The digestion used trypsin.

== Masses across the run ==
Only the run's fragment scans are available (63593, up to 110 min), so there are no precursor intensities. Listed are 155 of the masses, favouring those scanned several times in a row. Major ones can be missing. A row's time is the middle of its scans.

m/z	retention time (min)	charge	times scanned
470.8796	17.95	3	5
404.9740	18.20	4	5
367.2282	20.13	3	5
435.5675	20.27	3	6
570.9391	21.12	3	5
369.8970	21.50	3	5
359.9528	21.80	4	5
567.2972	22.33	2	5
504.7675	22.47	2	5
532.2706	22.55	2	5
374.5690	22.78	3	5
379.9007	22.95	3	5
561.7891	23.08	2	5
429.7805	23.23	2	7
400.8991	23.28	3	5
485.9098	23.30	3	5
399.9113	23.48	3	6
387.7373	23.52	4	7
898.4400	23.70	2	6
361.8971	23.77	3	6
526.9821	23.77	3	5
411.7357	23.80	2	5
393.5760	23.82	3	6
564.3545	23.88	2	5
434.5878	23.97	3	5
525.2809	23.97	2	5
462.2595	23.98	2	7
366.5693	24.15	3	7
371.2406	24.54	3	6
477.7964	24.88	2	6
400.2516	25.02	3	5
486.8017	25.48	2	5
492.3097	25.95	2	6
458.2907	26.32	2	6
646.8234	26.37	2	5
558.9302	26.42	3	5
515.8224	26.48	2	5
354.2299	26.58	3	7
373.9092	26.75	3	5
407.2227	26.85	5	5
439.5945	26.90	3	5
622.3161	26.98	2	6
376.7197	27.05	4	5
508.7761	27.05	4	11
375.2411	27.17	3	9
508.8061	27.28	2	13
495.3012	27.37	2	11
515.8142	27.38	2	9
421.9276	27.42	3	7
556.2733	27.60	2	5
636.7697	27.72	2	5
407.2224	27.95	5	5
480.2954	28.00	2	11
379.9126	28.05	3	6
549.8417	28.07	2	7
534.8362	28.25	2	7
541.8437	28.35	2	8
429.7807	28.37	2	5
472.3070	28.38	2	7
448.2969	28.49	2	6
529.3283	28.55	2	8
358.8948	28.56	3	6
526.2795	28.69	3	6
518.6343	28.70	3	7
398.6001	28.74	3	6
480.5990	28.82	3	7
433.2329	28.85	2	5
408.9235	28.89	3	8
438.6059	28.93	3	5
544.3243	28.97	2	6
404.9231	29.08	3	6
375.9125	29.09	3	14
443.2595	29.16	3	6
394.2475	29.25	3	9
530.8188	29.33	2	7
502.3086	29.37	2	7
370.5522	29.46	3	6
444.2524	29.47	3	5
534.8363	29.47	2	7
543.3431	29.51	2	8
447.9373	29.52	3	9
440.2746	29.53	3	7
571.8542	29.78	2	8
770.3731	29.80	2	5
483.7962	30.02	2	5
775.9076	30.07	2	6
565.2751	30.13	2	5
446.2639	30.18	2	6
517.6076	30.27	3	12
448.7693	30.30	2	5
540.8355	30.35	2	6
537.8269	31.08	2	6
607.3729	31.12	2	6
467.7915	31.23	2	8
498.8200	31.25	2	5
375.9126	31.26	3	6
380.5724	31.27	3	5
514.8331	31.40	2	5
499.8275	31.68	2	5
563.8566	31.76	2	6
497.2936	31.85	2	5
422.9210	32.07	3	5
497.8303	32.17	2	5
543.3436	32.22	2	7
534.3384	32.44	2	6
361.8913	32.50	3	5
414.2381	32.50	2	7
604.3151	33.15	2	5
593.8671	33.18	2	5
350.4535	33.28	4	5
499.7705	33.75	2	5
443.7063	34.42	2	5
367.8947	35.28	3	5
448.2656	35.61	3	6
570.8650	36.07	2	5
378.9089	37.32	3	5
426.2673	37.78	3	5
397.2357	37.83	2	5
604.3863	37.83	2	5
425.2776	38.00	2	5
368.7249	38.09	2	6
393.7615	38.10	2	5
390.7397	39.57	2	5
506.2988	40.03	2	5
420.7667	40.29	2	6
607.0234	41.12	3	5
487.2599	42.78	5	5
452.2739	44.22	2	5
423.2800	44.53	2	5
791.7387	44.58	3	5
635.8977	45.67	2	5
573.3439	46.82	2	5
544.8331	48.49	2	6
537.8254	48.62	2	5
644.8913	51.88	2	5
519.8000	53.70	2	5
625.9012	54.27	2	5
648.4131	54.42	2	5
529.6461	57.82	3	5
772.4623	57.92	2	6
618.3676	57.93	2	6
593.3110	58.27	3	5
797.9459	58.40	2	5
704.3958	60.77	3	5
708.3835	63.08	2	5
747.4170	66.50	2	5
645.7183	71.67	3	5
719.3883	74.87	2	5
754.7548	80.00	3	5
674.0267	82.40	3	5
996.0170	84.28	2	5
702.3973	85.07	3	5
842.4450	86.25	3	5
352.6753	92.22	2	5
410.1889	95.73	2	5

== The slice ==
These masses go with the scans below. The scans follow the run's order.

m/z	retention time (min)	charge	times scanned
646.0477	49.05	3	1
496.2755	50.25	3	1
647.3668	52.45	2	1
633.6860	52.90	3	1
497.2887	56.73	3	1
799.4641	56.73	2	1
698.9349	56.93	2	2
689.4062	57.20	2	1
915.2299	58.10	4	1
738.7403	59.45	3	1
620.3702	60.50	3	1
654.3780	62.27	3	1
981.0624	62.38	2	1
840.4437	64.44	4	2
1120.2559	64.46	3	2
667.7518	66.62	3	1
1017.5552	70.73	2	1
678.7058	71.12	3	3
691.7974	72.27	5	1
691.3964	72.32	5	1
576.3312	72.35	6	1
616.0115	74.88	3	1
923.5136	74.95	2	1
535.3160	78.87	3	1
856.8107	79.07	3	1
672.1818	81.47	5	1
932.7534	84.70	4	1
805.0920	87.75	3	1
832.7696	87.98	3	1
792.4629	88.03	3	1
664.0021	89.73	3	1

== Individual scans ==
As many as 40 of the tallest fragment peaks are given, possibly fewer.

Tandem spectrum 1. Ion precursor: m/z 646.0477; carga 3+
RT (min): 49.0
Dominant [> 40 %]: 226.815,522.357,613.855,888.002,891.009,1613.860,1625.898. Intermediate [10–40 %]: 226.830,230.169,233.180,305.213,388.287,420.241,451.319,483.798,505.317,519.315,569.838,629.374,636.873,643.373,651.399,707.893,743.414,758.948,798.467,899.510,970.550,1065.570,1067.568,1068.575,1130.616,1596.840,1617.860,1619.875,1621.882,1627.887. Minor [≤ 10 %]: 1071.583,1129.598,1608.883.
Ions assigned:
y1 +K[TMTpro] 451.319
y2 +A 522.357
y3 +E 651.399
y4 +F 798.467
y5 +T 899.510
y6 +A 970.550
y8++ +K[TMTpro]N 758.948
b1 +[TMTpro]-D 420.241
b3++ +K[TMTpro]N 483.798
b4++ +A 519.315
b5++ +T 569.838
b6++ +F 643.373
b7++ +E 707.893
b8++ +A 743.414
y7-NH3 1067.568
cleaved tag 305.213
y7-NH3 isotope 1068.575
ID: [TMTpro]-DK[TMTpro]NATFEAK[TMTpro] [confident, 99%]

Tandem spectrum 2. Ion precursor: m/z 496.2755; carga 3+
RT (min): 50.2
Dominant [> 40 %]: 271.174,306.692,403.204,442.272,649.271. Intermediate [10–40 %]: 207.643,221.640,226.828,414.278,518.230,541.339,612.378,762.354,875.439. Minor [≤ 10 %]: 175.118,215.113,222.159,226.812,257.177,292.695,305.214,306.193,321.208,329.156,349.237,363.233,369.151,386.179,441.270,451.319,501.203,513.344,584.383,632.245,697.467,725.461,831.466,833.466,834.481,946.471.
Ions assigned:
y1 +R 175.118
y4 +GNG 403.204
y5 +D 518.230
y6 +M 649.271
y7 +I 762.354
y8 +I 875.439
y9 +A 946.471
b1 +[TMTpro]-H 442.272
b1++ 221.640
b2 +V 541.339
b2++ 271.174
b3 +A 612.378
b3++ 306.692
b4 +I 725.461
b4++ 363.233
y2-NH3 215.113
y3-NH3 329.156
y4-NH3 386.179
y5-NH3 501.203
y6-NH3 632.245
a1 414.278
a2 513.344
a3 584.383
a4 697.467
cleaved tag 305.214
ID: [TMTpro]-HVAIIMDGNGR [confident, 99%]

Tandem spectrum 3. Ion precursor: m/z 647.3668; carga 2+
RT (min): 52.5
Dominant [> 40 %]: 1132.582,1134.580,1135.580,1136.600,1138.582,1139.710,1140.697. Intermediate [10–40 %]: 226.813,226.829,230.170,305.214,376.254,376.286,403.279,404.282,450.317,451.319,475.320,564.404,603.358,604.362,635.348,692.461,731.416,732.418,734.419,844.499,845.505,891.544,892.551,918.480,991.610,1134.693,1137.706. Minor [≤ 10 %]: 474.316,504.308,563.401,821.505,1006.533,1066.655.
Ions assigned:
y9 918.480
b1 +[TMTpro]-A 376.254
b3 +AG 504.308
b4 +M 635.348
b5 +V 734.419
b8 +SAN 1006.533
cleaved tag 305.214
ID: [TMTpro]-AAGMVSANLR [fairly confident, 90%]

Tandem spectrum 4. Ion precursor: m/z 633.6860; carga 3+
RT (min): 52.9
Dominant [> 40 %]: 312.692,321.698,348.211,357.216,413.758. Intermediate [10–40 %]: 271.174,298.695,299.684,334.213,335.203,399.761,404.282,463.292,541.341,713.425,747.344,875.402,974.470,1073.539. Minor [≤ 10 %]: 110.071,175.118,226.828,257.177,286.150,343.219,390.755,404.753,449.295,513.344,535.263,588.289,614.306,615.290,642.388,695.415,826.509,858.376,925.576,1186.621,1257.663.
Ions assigned:
y1 +R 175.118
y4 +TMQ 535.263
y6 +DP 747.344
y7 +Q 875.402
y8 +V 974.470
y9 +V 1073.539
y10 +I 1186.621
y11 +A 1257.663
b1 +[TMTpro]-V 404.282
b2 +H 541.341
b2++ 271.174
b3 +T 642.388
b3++ 321.698
b4 +A 713.425
b4++ 357.216
b5 +I 826.509
b5++ 413.758
b6 +V 925.576
b6++ 463.292
y2-NH3 286.150
y5-H2O 614.306
y5-NH3 615.290
y7-NH3 858.376
b3-H2O++ 312.692
b4-H2O 695.415
b4-H2O++ 348.211
b5-H2O++ 404.753
a2 513.344
imm H 110.071
ID: [TMTpro]-VHTAIVVQDPTMQR [confident, 99%]

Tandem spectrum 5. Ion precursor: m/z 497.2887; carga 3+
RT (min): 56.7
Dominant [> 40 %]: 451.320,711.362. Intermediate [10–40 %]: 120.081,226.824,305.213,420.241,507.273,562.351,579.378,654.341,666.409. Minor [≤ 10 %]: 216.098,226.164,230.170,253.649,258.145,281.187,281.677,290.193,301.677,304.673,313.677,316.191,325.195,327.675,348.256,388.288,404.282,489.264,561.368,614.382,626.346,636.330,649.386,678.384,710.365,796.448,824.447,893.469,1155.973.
Ions assigned:
y1 +K[TMTpro] 451.320
y1++ 226.164
y2 +Q 579.378
y2++ 290.193
y3 +S 666.409
b1 +[TMTpro]-D 420.241
b2 +S 507.273
b3 +F 654.341
b4 +G 711.362
b5 +I 824.447
y2-H2O 561.368
y2-NH3 562.351
y2-NH3++ 281.677
y3-NH3 649.386
y3-NH3++ 325.195
b2-H2O 489.264
b3-H2O 636.330
b6-H2O 893.469
a3 626.346
a5 796.448
int(SQ) 216.098
int(GIS) 258.145
imm F 120.081
cleaved tag 305.213
ID: [TMTpro]-DSFGISQK[TMTpro] [confident, 99%]

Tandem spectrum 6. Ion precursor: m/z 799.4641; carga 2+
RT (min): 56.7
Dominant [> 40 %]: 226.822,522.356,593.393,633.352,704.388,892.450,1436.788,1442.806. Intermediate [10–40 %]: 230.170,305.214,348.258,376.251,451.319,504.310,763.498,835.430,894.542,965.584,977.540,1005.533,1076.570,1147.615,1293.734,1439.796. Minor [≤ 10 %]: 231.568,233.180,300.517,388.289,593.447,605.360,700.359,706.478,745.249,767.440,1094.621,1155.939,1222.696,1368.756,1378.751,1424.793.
Ions assigned:
y1 +K[TMTpro] 451.319
y2 +A 522.356
y3 +A 593.393
y4 +I 706.478
y5 +G 763.498
y6 +M 894.542
y7 +A 965.584
y8 +E 1094.621
b1 +[TMTpro]-A 376.251
b2 +Q 504.310
b3 +E 633.352
b4 +A 704.388
b5 +M 835.430
b6 +G 892.450
b7 +I 1005.533
b8 +A 1076.570
b9 +A 1147.615
a1 348.258
a3 605.360
a7 977.540
cleaved tag 305.214
ID: [TMTpro]-AQEAMGIAAK[TMTpro] [confident, 99%]

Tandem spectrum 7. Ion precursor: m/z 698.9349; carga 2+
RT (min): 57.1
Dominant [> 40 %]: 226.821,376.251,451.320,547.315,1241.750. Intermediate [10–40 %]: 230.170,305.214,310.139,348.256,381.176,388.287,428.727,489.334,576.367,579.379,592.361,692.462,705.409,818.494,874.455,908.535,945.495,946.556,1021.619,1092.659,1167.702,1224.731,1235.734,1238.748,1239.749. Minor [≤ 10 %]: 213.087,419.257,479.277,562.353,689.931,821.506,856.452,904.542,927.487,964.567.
Ions assigned:
y1 +K[TMTpro] 451.320
y2 +Q 579.379
y3 +I 692.462
y4 +E 821.506
y5 +S 908.535
y6 +L 1021.619
b1 +[TMTpro]-A 376.251
b2 +L 489.334
b3 +S 576.367
b4 +E 705.409
b5 +I 818.494
b6 +Q 946.556
y2-NH3 562.353
a1 348.256
precursor-H2O++ 689.931
cleaved tag 305.214
ID: [TMTpro]-ALSEIQK[TMTpro] [tentative, 40%] or [TMTpro]-AISELQK[TMTpro] [tentative, 40%] or [TMTpro]-ALSELQK[TMTpro] [doubtful, 20%]
I/L variants: identical fragment masses.

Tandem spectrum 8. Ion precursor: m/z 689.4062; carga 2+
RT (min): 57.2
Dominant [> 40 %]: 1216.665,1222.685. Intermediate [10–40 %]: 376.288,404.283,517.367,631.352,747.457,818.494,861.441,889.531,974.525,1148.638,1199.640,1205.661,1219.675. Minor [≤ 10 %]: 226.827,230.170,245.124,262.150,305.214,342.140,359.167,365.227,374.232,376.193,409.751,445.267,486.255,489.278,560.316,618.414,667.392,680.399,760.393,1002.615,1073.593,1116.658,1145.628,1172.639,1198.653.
Ions assigned:
y2 +SR 262.150
y3 +N 376.193
y4 +I 489.278
y5 +A 560.316
y6 +A 631.352
y7 +E 760.393
y8 +T 861.441
y9 +L 974.525
b1 +[TMTpro]-V 404.283
b2 +L 517.367
b3 +T 618.414
b4 +E 747.457
b5 +A 818.494
b6 +A 889.531
b7 +I 1002.615
b8 +N 1116.658
y2-NH3 245.124
y3-NH3 359.167
a1 376.288
precursor-H2O++ 680.399
cleaved tag 305.214
ID: [TMTpro]-VLTEAAINSR [confident, 99%]

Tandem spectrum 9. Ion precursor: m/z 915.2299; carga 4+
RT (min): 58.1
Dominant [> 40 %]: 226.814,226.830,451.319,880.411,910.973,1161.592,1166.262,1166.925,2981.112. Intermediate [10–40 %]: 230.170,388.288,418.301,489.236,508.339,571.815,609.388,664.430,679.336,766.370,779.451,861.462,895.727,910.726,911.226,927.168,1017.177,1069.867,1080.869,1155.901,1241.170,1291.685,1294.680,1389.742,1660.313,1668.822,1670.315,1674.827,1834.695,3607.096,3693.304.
Ions assigned: none
ID: no confident match

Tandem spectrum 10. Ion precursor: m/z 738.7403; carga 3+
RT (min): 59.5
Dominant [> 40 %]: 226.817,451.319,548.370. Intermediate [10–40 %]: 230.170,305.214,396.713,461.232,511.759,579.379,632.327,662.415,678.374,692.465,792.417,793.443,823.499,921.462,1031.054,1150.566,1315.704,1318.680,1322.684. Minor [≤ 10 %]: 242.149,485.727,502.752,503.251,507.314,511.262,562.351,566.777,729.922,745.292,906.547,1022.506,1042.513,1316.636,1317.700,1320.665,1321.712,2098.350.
Ions assigned:
y1 +K[TMTpro] 451.319
y2 +Q 579.379
y3 +I 692.465
y4 +M 823.499
b2 +[TMTpro]-TT 507.314
b4 +GN 678.374
b5 +N 792.417
b6 +E 921.462
b7 +T 1022.506
b8 +Q 1150.566
y2-NH3 562.351
cleaved tag 305.214
ID: [TMTpro]-TTGNNETQLQMIQK[TMTpro] [confident, 99%]

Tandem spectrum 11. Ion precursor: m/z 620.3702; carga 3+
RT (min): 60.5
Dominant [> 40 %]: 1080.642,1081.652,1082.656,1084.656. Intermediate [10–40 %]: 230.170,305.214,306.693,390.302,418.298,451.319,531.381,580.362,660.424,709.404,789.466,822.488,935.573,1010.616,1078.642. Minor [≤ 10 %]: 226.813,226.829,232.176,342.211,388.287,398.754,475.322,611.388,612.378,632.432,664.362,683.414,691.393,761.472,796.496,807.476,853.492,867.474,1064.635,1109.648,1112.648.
Ions assigned:
y1 +K[TMTpro] 451.319
y5 867.474
b2 +[TMTpro]-GL 475.322
b3 +H 612.378
b3++ 306.693
b4 +A 683.414
b4++ 342.211
b5 +L 796.496
b5++ 398.754
cleaved tag 305.214
ID: [TMTpro]-GLHALPVDDSVK[TMTpro] [fairly confident, 90%]

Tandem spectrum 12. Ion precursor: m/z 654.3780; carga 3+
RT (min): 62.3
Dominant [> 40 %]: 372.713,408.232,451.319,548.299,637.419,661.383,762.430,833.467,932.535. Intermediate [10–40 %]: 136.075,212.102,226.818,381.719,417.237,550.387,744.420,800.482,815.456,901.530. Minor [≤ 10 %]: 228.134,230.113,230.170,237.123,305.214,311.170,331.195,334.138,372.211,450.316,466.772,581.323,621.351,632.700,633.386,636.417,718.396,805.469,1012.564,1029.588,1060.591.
Ions assigned:
y1 +K[TMTpro] 451.319
y2 +V 550.387
y3 +S 637.419
y4 +Y 800.482
y5 +T 901.530
y6 +Q 1029.588
b3 +[TMTpro]-GGE 548.299
b4 +I 661.383
b5 +T 762.430
b6 +A 833.467
b7 +V 932.535
b8 +Q 1060.591
y6-NH3 1012.564
b5-H2O 744.420
b6-H2O 815.456
a4 633.386
a6 805.469
int(QT-H2O) 212.102
int(VQ) 228.134
int(QT) 230.113
imm Y 136.075
cleaved tag 305.214
ID: [TMTpro]-GGEITAVQTYSVK[TMTpro] [confident, 99%]

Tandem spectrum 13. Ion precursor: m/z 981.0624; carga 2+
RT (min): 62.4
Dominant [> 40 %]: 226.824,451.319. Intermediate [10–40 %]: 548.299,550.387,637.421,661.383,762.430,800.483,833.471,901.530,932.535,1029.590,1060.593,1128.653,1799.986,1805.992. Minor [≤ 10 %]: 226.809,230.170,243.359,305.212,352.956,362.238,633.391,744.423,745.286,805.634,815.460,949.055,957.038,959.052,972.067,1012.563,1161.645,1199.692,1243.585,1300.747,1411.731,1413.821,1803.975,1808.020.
Same neutral mass as scan 12, in a different charge state and at about the same time. Shared peaks include that scan's b7, b8, y1, y2, y3, y4, y5 and y6.
Ions assigned:
y1 +K[TMTpro] 451.319
y2 +V 550.387
y3 +S 637.421
y4 +Y 800.483
y5 +T 901.530
y6 +Q 1029.590
y7 +V 1128.653
y8 +A 1199.692
y9 +T 1300.747
y10 +I 1413.821
b1 +[TMTpro]-G 362.238
b3 +GE 548.299
b4 +I 661.383
b5 +T 762.430
b6 +A 833.471
b7 +V 932.535
b8 +Q 1060.593
b9 +T 1161.645
b11 +YS 1411.731
y6-NH3 1012.563
b5-H2O 744.423
b6-H2O 815.460
a4 633.391
cleaved tag 305.212
ID: [TMTpro]-GGEITAVQTYSVK[TMTpro] [confident, 99%]

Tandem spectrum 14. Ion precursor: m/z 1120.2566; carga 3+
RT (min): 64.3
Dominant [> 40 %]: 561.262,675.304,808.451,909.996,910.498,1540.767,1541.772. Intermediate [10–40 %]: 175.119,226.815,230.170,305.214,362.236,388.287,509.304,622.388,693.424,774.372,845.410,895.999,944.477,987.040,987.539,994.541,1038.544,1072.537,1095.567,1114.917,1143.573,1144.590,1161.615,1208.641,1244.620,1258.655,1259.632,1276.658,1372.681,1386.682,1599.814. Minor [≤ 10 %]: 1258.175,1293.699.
Ions assigned:
y1 +R 175.119
y5 561.262
y6 +N 675.304
y7 +V 774.372
y8 +A 845.410
y9 +V 944.477
y10 +Q 1072.537
y11 +A 1143.573
y12 +T 1244.620
y14 +GA 1372.681
y16 +PA 1540.767
y17++ +K[TMTpro] 987.040
b1 +[TMTpro]-G 362.236
b2 +F 509.304
b3 +I 622.388
b4 +A 693.424
b5 +D 808.451
b7 +TE 1038.544
b8 +G 1095.567
b10 +YQ 1386.682
b11++ +K[TMTpro] 909.996
cleaved tag 305.214
b11++ isotope 910.498
y17++ isotope 987.539
y16 isotope 1541.772
ID: [TMTpro]-GFIADTEGYQK[TMTpro]PAGATAQVAVNPSSDR [confident, 99%]

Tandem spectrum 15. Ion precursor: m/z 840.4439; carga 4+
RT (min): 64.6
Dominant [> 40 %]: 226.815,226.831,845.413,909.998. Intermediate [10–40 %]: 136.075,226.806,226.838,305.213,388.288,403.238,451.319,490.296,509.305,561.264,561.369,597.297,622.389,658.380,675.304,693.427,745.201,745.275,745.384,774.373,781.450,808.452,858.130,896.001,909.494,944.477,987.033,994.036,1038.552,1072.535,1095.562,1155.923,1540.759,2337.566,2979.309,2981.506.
Same neutral mass as scan 14, at another charge and at about the same time. Recurring here: that scan's y5, y6, y7, y8, y9, y10, y16 and y17++.
Ions assigned:
y5 561.264
y6 +N 675.304
y7 +V 774.373
y8 +A 845.413
y9 +V 944.477
y10 +Q 1072.535
y16 1540.759
y17++ +K[TMTpro] 987.033
b2 +[TMTpro]-GF 509.305
b3 +I 622.389
b4 +A 693.427
b5 +D 808.452
b6 +T 909.494
b7 +E 1038.552
b8 +G 1095.562
b11++ +YQK[TMTpro] 909.998
b13++ +PA 994.036
int(QK[TMTpro]) 561.369
int(GYQK[TMTpro]) 781.450
imm Y 136.075
cleaved tag 305.213
ID: [TMTpro]-GFIADTEGYQK[TMTpro]PAGATAQVAVNPSSDR [confident, 99%]

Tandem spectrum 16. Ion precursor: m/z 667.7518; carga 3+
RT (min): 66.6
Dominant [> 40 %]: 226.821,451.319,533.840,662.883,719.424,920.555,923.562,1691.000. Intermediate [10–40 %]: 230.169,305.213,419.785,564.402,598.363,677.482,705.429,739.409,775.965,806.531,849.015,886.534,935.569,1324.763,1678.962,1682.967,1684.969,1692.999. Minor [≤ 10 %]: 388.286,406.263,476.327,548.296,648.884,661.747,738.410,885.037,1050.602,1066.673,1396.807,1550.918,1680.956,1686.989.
Ions assigned:
y1 +K[TMTpro] 451.319
y2 +L 564.402
y3 +L 677.482
y4 +E 806.531
y5 +E 935.569
y6 +D 1050.602
b1 +[TMTpro]-T 406.263
b2++ +K[TMTpro] 419.785
b3++ +I 476.327
b4 +D 1066.673
b4++ 533.840
b5++ +E 598.363
b6 +E 1324.763
b6++ 662.883
b7++ +L 719.424
b8 +L 1550.918
b8++ 775.965
precursor-H2O+++ 661.747
cleaved tag 305.213
ID: [TMTpro]-TK[TMTpro]IDEELLK[TMTpro] [confident, 99%]

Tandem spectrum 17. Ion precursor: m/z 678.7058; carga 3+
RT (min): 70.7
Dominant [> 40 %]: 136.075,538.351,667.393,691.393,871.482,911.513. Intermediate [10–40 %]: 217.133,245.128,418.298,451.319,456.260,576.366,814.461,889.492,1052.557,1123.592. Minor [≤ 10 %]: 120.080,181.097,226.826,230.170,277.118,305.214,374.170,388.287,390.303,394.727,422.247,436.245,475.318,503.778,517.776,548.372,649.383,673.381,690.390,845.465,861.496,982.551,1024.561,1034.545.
Ions assigned:
y1 +K[TMTpro] 451.319
y2 +S 538.351
y3 +E 667.393
y4 +F 814.461
y5 +P 911.513
y5++ 456.260
y6 +A 982.551
b1 +[TMTpro]-I 418.298
b2 +G 475.318
b3 +T 576.366
b4 +D 691.393
b6 +PT 889.492
b7 +Y 1052.557
b8 +A 1123.592
y3-H2O 649.383
b4-H2O 673.381
b6-H2O 871.482
b7-H2O 1034.545
a1 390.303
a3 548.372
a6 861.496
a7 1024.561
int(PF-CO) 217.133
int(PF) 245.128
int(FE) 277.118
int(PFE) 374.170
imm F 120.080
imm Y 136.075
cleaved tag 305.214
ID: [TMTpro]-IGTDPTYAPFESK[TMTpro] [confident, 99%]

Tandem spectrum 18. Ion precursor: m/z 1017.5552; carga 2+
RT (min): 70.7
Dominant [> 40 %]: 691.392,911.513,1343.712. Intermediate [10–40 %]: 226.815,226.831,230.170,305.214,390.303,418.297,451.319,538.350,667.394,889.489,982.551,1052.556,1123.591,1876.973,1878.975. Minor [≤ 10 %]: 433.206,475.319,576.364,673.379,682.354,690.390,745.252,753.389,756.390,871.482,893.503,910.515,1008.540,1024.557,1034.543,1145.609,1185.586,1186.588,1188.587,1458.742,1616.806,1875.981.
Same neutral mass as scan 17, in a different charge state and at about the same time. The peaks in common include that scan's b6, b7, b8, y1, y2, y3, y5 and y6.
Ions assigned:
y1 +K[TMTpro] 451.319
y2 +S 538.350
y3 +E 667.394
y5 +PF 911.513
y6 +A 982.551
y7 +Y 1145.609
y9 +PT 1343.712
y10 +D 1458.742
y12 +GT 1616.806
b1 +[TMTpro]-I 418.297
b2 +G 475.319
b3 +T 576.364
b4 +D 691.392
b6 +PT 889.489
b7 +Y 1052.556
b8 +A 1123.591
y5-H2O 893.503
b4-H2O 673.379
b6-H2O 871.482
b7-H2O 1034.543
a1 390.303
a7 1024.557
precursor-H2O++ 1008.540
int(PTYA) 433.206
cleaved tag 305.214
ID: [TMTpro]-IGTDPTYAPFESK[TMTpro] [confident, 99%]

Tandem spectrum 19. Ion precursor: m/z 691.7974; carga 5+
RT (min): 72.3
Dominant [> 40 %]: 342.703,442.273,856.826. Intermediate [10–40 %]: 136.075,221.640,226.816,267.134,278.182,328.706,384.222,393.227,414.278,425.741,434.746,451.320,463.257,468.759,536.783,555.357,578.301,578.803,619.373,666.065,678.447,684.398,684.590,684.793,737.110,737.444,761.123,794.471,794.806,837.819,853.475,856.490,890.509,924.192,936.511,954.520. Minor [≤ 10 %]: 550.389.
Ions assigned:
y1 +K[TMTpro] 451.320
y2 +V 550.389
y3 +Q 678.447
y14+++ 737.110
y16+++ +TA 794.471
y18+++ +GE 856.490
b1 +[TMTpro]-H 442.273
b1++ 221.640
b2 +L 555.357
b2++ 278.182
b3 +E 684.398
b3++ 342.703
b4++ +T 393.227
b7++ +TGE 536.783
b4-H2O++ 384.222
b5-H2O++ 434.746
b6-H2O++ 463.257
b8-H2O++ 578.301
a1 414.278
b8-H2O++ isotope 578.803
y14+++ isotope 737.444
y16+++ isotope 794.806
y18+++ isotope 856.826
ID: [TMTpro]-HLETTGETATLANRVESLK[TMTpro]DQVK[TMTpro] via the M+2 peak [fairly confident, 90%]

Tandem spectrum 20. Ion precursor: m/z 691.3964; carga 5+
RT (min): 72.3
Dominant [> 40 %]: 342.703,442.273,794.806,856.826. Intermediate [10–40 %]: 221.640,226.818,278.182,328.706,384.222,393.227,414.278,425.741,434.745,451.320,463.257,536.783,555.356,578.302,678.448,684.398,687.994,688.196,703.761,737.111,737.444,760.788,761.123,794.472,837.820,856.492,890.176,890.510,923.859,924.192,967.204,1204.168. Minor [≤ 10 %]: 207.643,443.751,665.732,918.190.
Ions assigned:
y1 +K[TMTpro] 451.320
y3 +QV 678.448
y12+++ 665.732
y14+++ +TL 737.111
y15+++ +A 760.788
y16+++ +T 794.472
y18+++ +GE 856.492
y19+++ +T 890.176
y20+++ +T 923.859
b1 +[TMTpro]-H 442.273
b1++ 221.640
b2 +L 555.356
b2++ 278.182
b3 +E 684.398
b3++ 342.703
b4++ +T 393.227
b5++ +T 443.751
b7++ +GE 536.783
b4-H2O++ 384.222
b5-H2O++ 434.745
b6-H2O++ 463.257
b8-H2O++ 578.302
a1 414.278
precursor-NH3^5 687.994
precursor-NH3^5 isotope 688.196
y14+++ isotope 737.444
y15+++ isotope 761.123
y16+++ isotope 794.806
y18+++ isotope 856.826
y19+++ isotope 890.510
y20+++ isotope 924.192
ID: [TMTpro]-HLETTGETATLANRVESLK[TMTpro]DQVK[TMTpro] [confident, 99%]

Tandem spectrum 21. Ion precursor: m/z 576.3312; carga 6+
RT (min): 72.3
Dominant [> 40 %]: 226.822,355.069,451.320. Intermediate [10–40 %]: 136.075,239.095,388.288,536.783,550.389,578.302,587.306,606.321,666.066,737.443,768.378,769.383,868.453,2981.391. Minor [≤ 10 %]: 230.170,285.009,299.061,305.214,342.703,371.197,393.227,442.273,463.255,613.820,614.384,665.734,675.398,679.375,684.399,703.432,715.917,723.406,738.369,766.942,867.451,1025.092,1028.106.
Same neutral mass as scan 20, at another charge and at about the same time. Shared peaks include that scan's b1, b3, b3++, b4++, b7++, y1 and y12+++.
Ions assigned:
y1 +K[TMTpro] 451.320
y2 +V 550.389
y12+++ 665.734
y13+++ +L 703.432
b1 +[TMTpro]-H 442.273
b3 +LE 684.399
b3++ 342.703
b4++ +T 393.227
b7++ +TGE 536.783
b8++ +T 587.306
b6-H2O++ 463.255
b8-H2O++ 578.302
b9-H2O++ 613.820
cleaved tag 305.214
y12+++ isotope 666.066
ID: [TMTpro]-HLETTGETATLANRVESLK[TMTpro]DQVK[TMTpro] [fairly confident, 90%]

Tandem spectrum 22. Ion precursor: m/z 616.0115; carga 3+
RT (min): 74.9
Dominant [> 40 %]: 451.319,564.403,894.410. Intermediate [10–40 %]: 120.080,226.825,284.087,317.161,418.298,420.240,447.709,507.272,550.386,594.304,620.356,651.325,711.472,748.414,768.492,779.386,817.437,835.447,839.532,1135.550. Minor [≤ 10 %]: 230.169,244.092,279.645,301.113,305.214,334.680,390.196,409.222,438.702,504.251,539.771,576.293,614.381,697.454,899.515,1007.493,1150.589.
Ions assigned:
y1 +K[TMTpro] 451.319
y2 +L 564.403
y3 +F 711.472
y4 +G 768.492
y5 +A 839.532
b1 +[TMTpro]-D 420.240
b2 +S 507.272
b3 +S 594.304
b4 +G 651.325
b5 +Q 779.386
b6 +D 894.410
b7 +L 1007.493
b9 +AG 1135.550
b3-H2O 576.293
int(QD) 244.092
int(GQD) 301.113
imm F 120.080
cleaved tag 305.214
ID: [TMTpro]-DSSGQDLAGFLK[TMTpro] [confident, 99%]

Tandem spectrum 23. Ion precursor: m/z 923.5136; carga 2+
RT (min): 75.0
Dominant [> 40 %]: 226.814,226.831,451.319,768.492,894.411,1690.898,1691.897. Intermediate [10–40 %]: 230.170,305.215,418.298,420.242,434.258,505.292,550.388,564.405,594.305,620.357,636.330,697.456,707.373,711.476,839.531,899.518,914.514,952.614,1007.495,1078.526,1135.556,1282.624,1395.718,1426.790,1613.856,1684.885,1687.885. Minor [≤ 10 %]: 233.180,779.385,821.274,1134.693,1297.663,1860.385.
The same neutral mass as scan 22, at another charge and at about the same time. Shared peaks include that scan's b6, b7, b9, y1, y2, y3, y4 and y5.
Ions assigned:
y1 +K[TMTpro] 451.319
y2 +L 564.405
y3 +F 711.476
y4 +G 768.492
y5 +A 839.531
y6 +L 952.614
y11 1426.790
b1 +[TMTpro]-D 420.242
b3 +SS 594.305
b5 +GQ 779.385
b6 +D 894.411
b7 +L 1007.495
b8 +A 1078.526
b9 +G 1135.556
b10 +F 1282.624
b11 +L 1395.718
precursor-H2O++ 914.514
cleaved tag 305.215
ID: [TMTpro]-DSSGQDLAGFLK[TMTpro] [confident, 99%]

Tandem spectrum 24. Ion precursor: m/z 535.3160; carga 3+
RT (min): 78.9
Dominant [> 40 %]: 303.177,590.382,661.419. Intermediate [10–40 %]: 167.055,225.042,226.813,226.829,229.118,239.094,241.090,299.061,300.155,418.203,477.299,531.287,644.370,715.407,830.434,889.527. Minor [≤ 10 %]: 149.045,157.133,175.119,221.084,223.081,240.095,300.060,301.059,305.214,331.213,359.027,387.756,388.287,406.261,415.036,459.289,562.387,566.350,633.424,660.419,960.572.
Ions assigned:
y1 +R 175.119
y2 +Q 303.177
y3 +N[Deamidated] 418.203
y4 +I 531.287
y5 +I 644.370
y6 +A 715.407
y7 +D 830.434
b1 +[TMTpro]-T 406.261
b2 +A 477.299
b3 +L 590.382
b4 +A 661.419
b6 +ID 889.527
b7 +A 960.572
b2-H2O 459.289
a3 562.387
a4 633.424
int(ID) 229.118
int(AID) 300.155
cleaved tag 305.214
ID: [TMTpro]-TALAIDAIIN[Deamidated]QR [fairly confident, 95%]

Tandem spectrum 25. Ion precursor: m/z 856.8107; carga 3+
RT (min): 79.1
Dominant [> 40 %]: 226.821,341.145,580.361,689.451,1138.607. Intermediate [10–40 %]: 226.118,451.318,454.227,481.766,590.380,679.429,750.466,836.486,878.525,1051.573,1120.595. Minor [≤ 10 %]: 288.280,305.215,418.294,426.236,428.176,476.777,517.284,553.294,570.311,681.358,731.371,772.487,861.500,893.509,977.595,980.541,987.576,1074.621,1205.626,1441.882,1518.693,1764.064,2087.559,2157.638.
Ions assigned:
y1 +K[TMTpro] 451.318
y2 +E 580.361
y3 +V 679.429
y4 +A 750.466
y5 +Q 878.525
y6 +V 977.595
b3 +[TMTpro]-TAL 590.380
b4 +V 689.451
b5 +M[Oxidation] 836.486
b6 +G 893.509
b7 +S 980.541
b8 +A 1051.573
b9 +S 1138.607
y5-NH3 861.500
b5-CH4SO 772.487
b8-CH4SO 987.576
b9-H2O 1120.595
int(PQ) 226.118
int(PQD) 341.145
int(SPQD) 428.176
int(PQDL) 454.227
int(PQDLV) 553.294
int(PQDLVQ) 681.358
cleaved tag 305.215
ID: [TMTpro]-TALVM[Oxidation]GSASPQDLVQAVEK[TMTpro] [confident, 99%]

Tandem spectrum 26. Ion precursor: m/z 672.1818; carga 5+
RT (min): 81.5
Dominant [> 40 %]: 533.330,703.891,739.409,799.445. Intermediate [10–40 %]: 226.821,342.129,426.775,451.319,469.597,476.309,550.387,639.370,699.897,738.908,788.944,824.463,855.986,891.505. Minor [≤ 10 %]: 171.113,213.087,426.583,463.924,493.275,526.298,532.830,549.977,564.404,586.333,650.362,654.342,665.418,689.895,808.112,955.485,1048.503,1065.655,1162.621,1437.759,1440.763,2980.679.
Ions assigned: none
ID: unknown

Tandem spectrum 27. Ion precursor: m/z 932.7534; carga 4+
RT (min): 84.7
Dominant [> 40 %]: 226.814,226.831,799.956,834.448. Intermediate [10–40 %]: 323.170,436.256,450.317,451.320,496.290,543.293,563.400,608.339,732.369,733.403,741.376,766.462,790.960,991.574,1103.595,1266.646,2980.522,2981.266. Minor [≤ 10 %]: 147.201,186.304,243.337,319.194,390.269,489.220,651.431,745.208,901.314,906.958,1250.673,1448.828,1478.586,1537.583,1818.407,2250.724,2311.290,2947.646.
Ions assigned:
y1 +K[TMTpro] 451.320
y3 +SL 651.431
y4 +D 766.462
y7 +PGA 991.574
y7++ 496.290
y14++ 799.956
b4 733.403
b5 +T 834.448
b8 +PTA 1103.595
b9 +Y 1266.646
y14-H2O++ 790.960
int(PPGA) 323.170
int(PPGAI) 436.256
ID: [TMTpro]-ADLETPTAYNTYTITGLPPGAIATPGADSLK[TMTpro] [fairly confident, 90%]

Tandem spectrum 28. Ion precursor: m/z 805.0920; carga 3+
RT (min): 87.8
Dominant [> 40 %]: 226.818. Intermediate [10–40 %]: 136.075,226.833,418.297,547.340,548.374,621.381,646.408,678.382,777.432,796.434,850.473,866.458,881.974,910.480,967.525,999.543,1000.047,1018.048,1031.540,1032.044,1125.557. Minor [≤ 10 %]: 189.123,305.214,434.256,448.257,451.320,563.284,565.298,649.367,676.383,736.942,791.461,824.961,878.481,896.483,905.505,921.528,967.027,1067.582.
Ions assigned:
y2 +IG 189.123
b1 +[TMTpro]-I 418.297
b2 +E 547.340
b3 +V 646.408
b12++ 881.974
b13++ +G 910.480
b14++ +L 967.027
b15++ +E 1031.540
imm Y 136.075
cleaved tag 305.214
b14++ isotope 967.525
b15++ isotope 1032.044
ID: [TMTpro]-IEVPEVLRPYM[Oxidation]N[Deamidated]GLEYIG [fairly confident, 90%]

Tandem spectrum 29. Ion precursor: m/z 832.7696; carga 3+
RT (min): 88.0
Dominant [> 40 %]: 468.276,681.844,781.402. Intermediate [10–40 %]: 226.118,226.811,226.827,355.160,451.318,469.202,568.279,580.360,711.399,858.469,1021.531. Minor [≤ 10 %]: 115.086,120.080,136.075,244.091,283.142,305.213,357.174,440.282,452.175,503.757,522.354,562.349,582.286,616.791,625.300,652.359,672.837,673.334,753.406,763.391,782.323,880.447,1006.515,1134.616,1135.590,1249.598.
Ions assigned:
y1 +K[TMTpro] 451.318
y2 +E 580.360
y3 +M 711.399
y4 +F 858.469
y5 +Y 1021.531
y6 +L 1134.616
b1 +[TMTpro]-Y 468.276
b3 +PS 652.359
b4 +E 781.402
b6 +PQ 1006.515
b8 +EN 1249.598
y2-H2O 562.349
b4-H2O 763.391
a1 440.282
a4 753.406
int(PQ) 226.118
int(EN) 244.091
int(EPQ) 355.160
int(ENL) 357.174
int(PQEN) 469.202
int(PQENL) 582.286
imm F 120.080
imm Y 136.075
cleaved tag 305.213
ID: [TMTpro]-YPSEPQENLLYFMEK[TMTpro] [confident, 99%]

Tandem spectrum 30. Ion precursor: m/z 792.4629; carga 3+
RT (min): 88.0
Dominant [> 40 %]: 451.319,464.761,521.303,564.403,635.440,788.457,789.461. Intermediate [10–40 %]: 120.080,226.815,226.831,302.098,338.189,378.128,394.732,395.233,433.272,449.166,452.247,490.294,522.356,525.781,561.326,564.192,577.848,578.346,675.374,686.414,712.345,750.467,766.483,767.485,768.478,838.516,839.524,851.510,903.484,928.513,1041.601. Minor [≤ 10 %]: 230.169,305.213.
Ions assigned:
y1 +K[TMTpro] 451.319
y2 +A 522.356
y3 +I 635.440
y4 +D 750.467
y5 +T 851.510
b2 +[TMTpro]-GQ 490.294
b4 +PV 686.414
b6 +NQ 928.513
b7 +I 1041.601
cleaved tag 305.213
ID: [TMTpro]-GQPVNQILVEAATDIAK[TMTpro] [confident, 98%]

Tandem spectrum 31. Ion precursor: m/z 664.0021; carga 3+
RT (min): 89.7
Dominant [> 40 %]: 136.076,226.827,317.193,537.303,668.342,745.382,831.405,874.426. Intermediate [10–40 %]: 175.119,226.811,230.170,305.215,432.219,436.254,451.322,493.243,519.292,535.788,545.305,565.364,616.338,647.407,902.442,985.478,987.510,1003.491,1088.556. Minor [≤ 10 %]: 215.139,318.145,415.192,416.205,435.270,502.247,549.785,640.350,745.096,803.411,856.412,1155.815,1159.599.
Ions assigned:
y1 +R 175.119
y3 +AA 317.193
y4 +D 432.219
y5 +I 545.305
y6 +A 616.338
y7 +E 745.382
y8 +E 874.426
y9 +L 987.510
y10 +T 1088.556
y11 +A 1159.599
b1 +[TMTpro]-M 436.254
b2 +T 537.303
b3 +M 668.342
b4 +Y 831.405
b5 +A 902.442
b6 +T 1003.491
y4-NH3 415.192
y8-H2O 856.412
b2-H2O 519.292
b6-H2O 985.478
a3 640.350
a4 803.411
int(TL) 215.139
imm Y 136.076
cleaved tag 305.215
ID: [TMTpro]-MTMYATLEEAIDAAR [confident, 99%]

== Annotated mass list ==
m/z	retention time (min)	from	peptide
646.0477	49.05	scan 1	[TMTpro]-DK[TMTpro]NATFEAK[TMTpro]
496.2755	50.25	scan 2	[TMTpro]-HVAIIMDGNGR
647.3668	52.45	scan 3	[TMTpro]-AAGMVSANLR
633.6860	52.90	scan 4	[TMTpro]-VHTAIVVQDPTMQR
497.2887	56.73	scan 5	[TMTpro]-DSFGISQK[TMTpro]
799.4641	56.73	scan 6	[TMTpro]-AQEAMGIAAK[TMTpro]
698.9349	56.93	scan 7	[TMTpro]-ALSEIQK[TMTpro] (I or L uncertain)
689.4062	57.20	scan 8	[TMTpro]-VLTEAAINSR
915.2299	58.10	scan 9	no label
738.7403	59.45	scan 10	[TMTpro]-TTGNNETQLQMIQK[TMTpro]
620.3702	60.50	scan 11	[TMTpro]-GLHALPVDDSVK[TMTpro]
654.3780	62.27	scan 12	[TMTpro]-GGEITAVQTYSVK[TMTpro]
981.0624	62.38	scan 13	[TMTpro]-GGEITAVQTYSVK[TMTpro]
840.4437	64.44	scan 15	[TMTpro]-GFIADTEGYQK[TMTpro]PAGATAQVAVNPSSDR
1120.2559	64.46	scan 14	[TMTpro]-GFIADTEGYQK[TMTpro]PAGATAQVAVNPSSDR
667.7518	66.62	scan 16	[TMTpro]-TK[TMTpro]IDEELLK[TMTpro]
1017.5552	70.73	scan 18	[TMTpro]-IGTDPTYAPFESK[TMTpro]
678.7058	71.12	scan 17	[TMTpro]-IGTDPTYAPFESK[TMTpro]
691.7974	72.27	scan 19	[TMTpro]-HLETTGETATLANRVESLK[TMTpro]DQVK[TMTpro] via the M+2 peak
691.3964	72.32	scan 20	[TMTpro]-HLETTGETATLANRVESLK[TMTpro]DQVK[TMTpro]
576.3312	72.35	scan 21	[TMTpro]-HLETTGETATLANRVESLK[TMTpro]DQVK[TMTpro]
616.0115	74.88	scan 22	[TMTpro]-DSSGQDLAGFLK[TMTpro]
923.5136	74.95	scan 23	[TMTpro]-DSSGQDLAGFLK[TMTpro]
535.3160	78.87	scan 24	[TMTpro]-TALAIDAIIN[Deamidated]QR
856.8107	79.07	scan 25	[TMTpro]-TALVM[Oxidation]GSASPQDLVQAVEK[TMTpro]
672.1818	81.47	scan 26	no label
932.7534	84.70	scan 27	[TMTpro]-ADLETPTAYNTYTITGLPPGAIATPGADSLK[TMTpro]
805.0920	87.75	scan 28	[TMTpro]-IEVPEVLRPYM[Oxidation]N[Deamidated]GLEYIG
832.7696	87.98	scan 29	[TMTpro]-YPSEPQENLLYFMEK[TMTpro]
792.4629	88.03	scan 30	[TMTpro]-GQPVNQILVEAATDIAK[TMTpro]
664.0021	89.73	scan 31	[TMTpro]-MTMYATLEEAIDAAR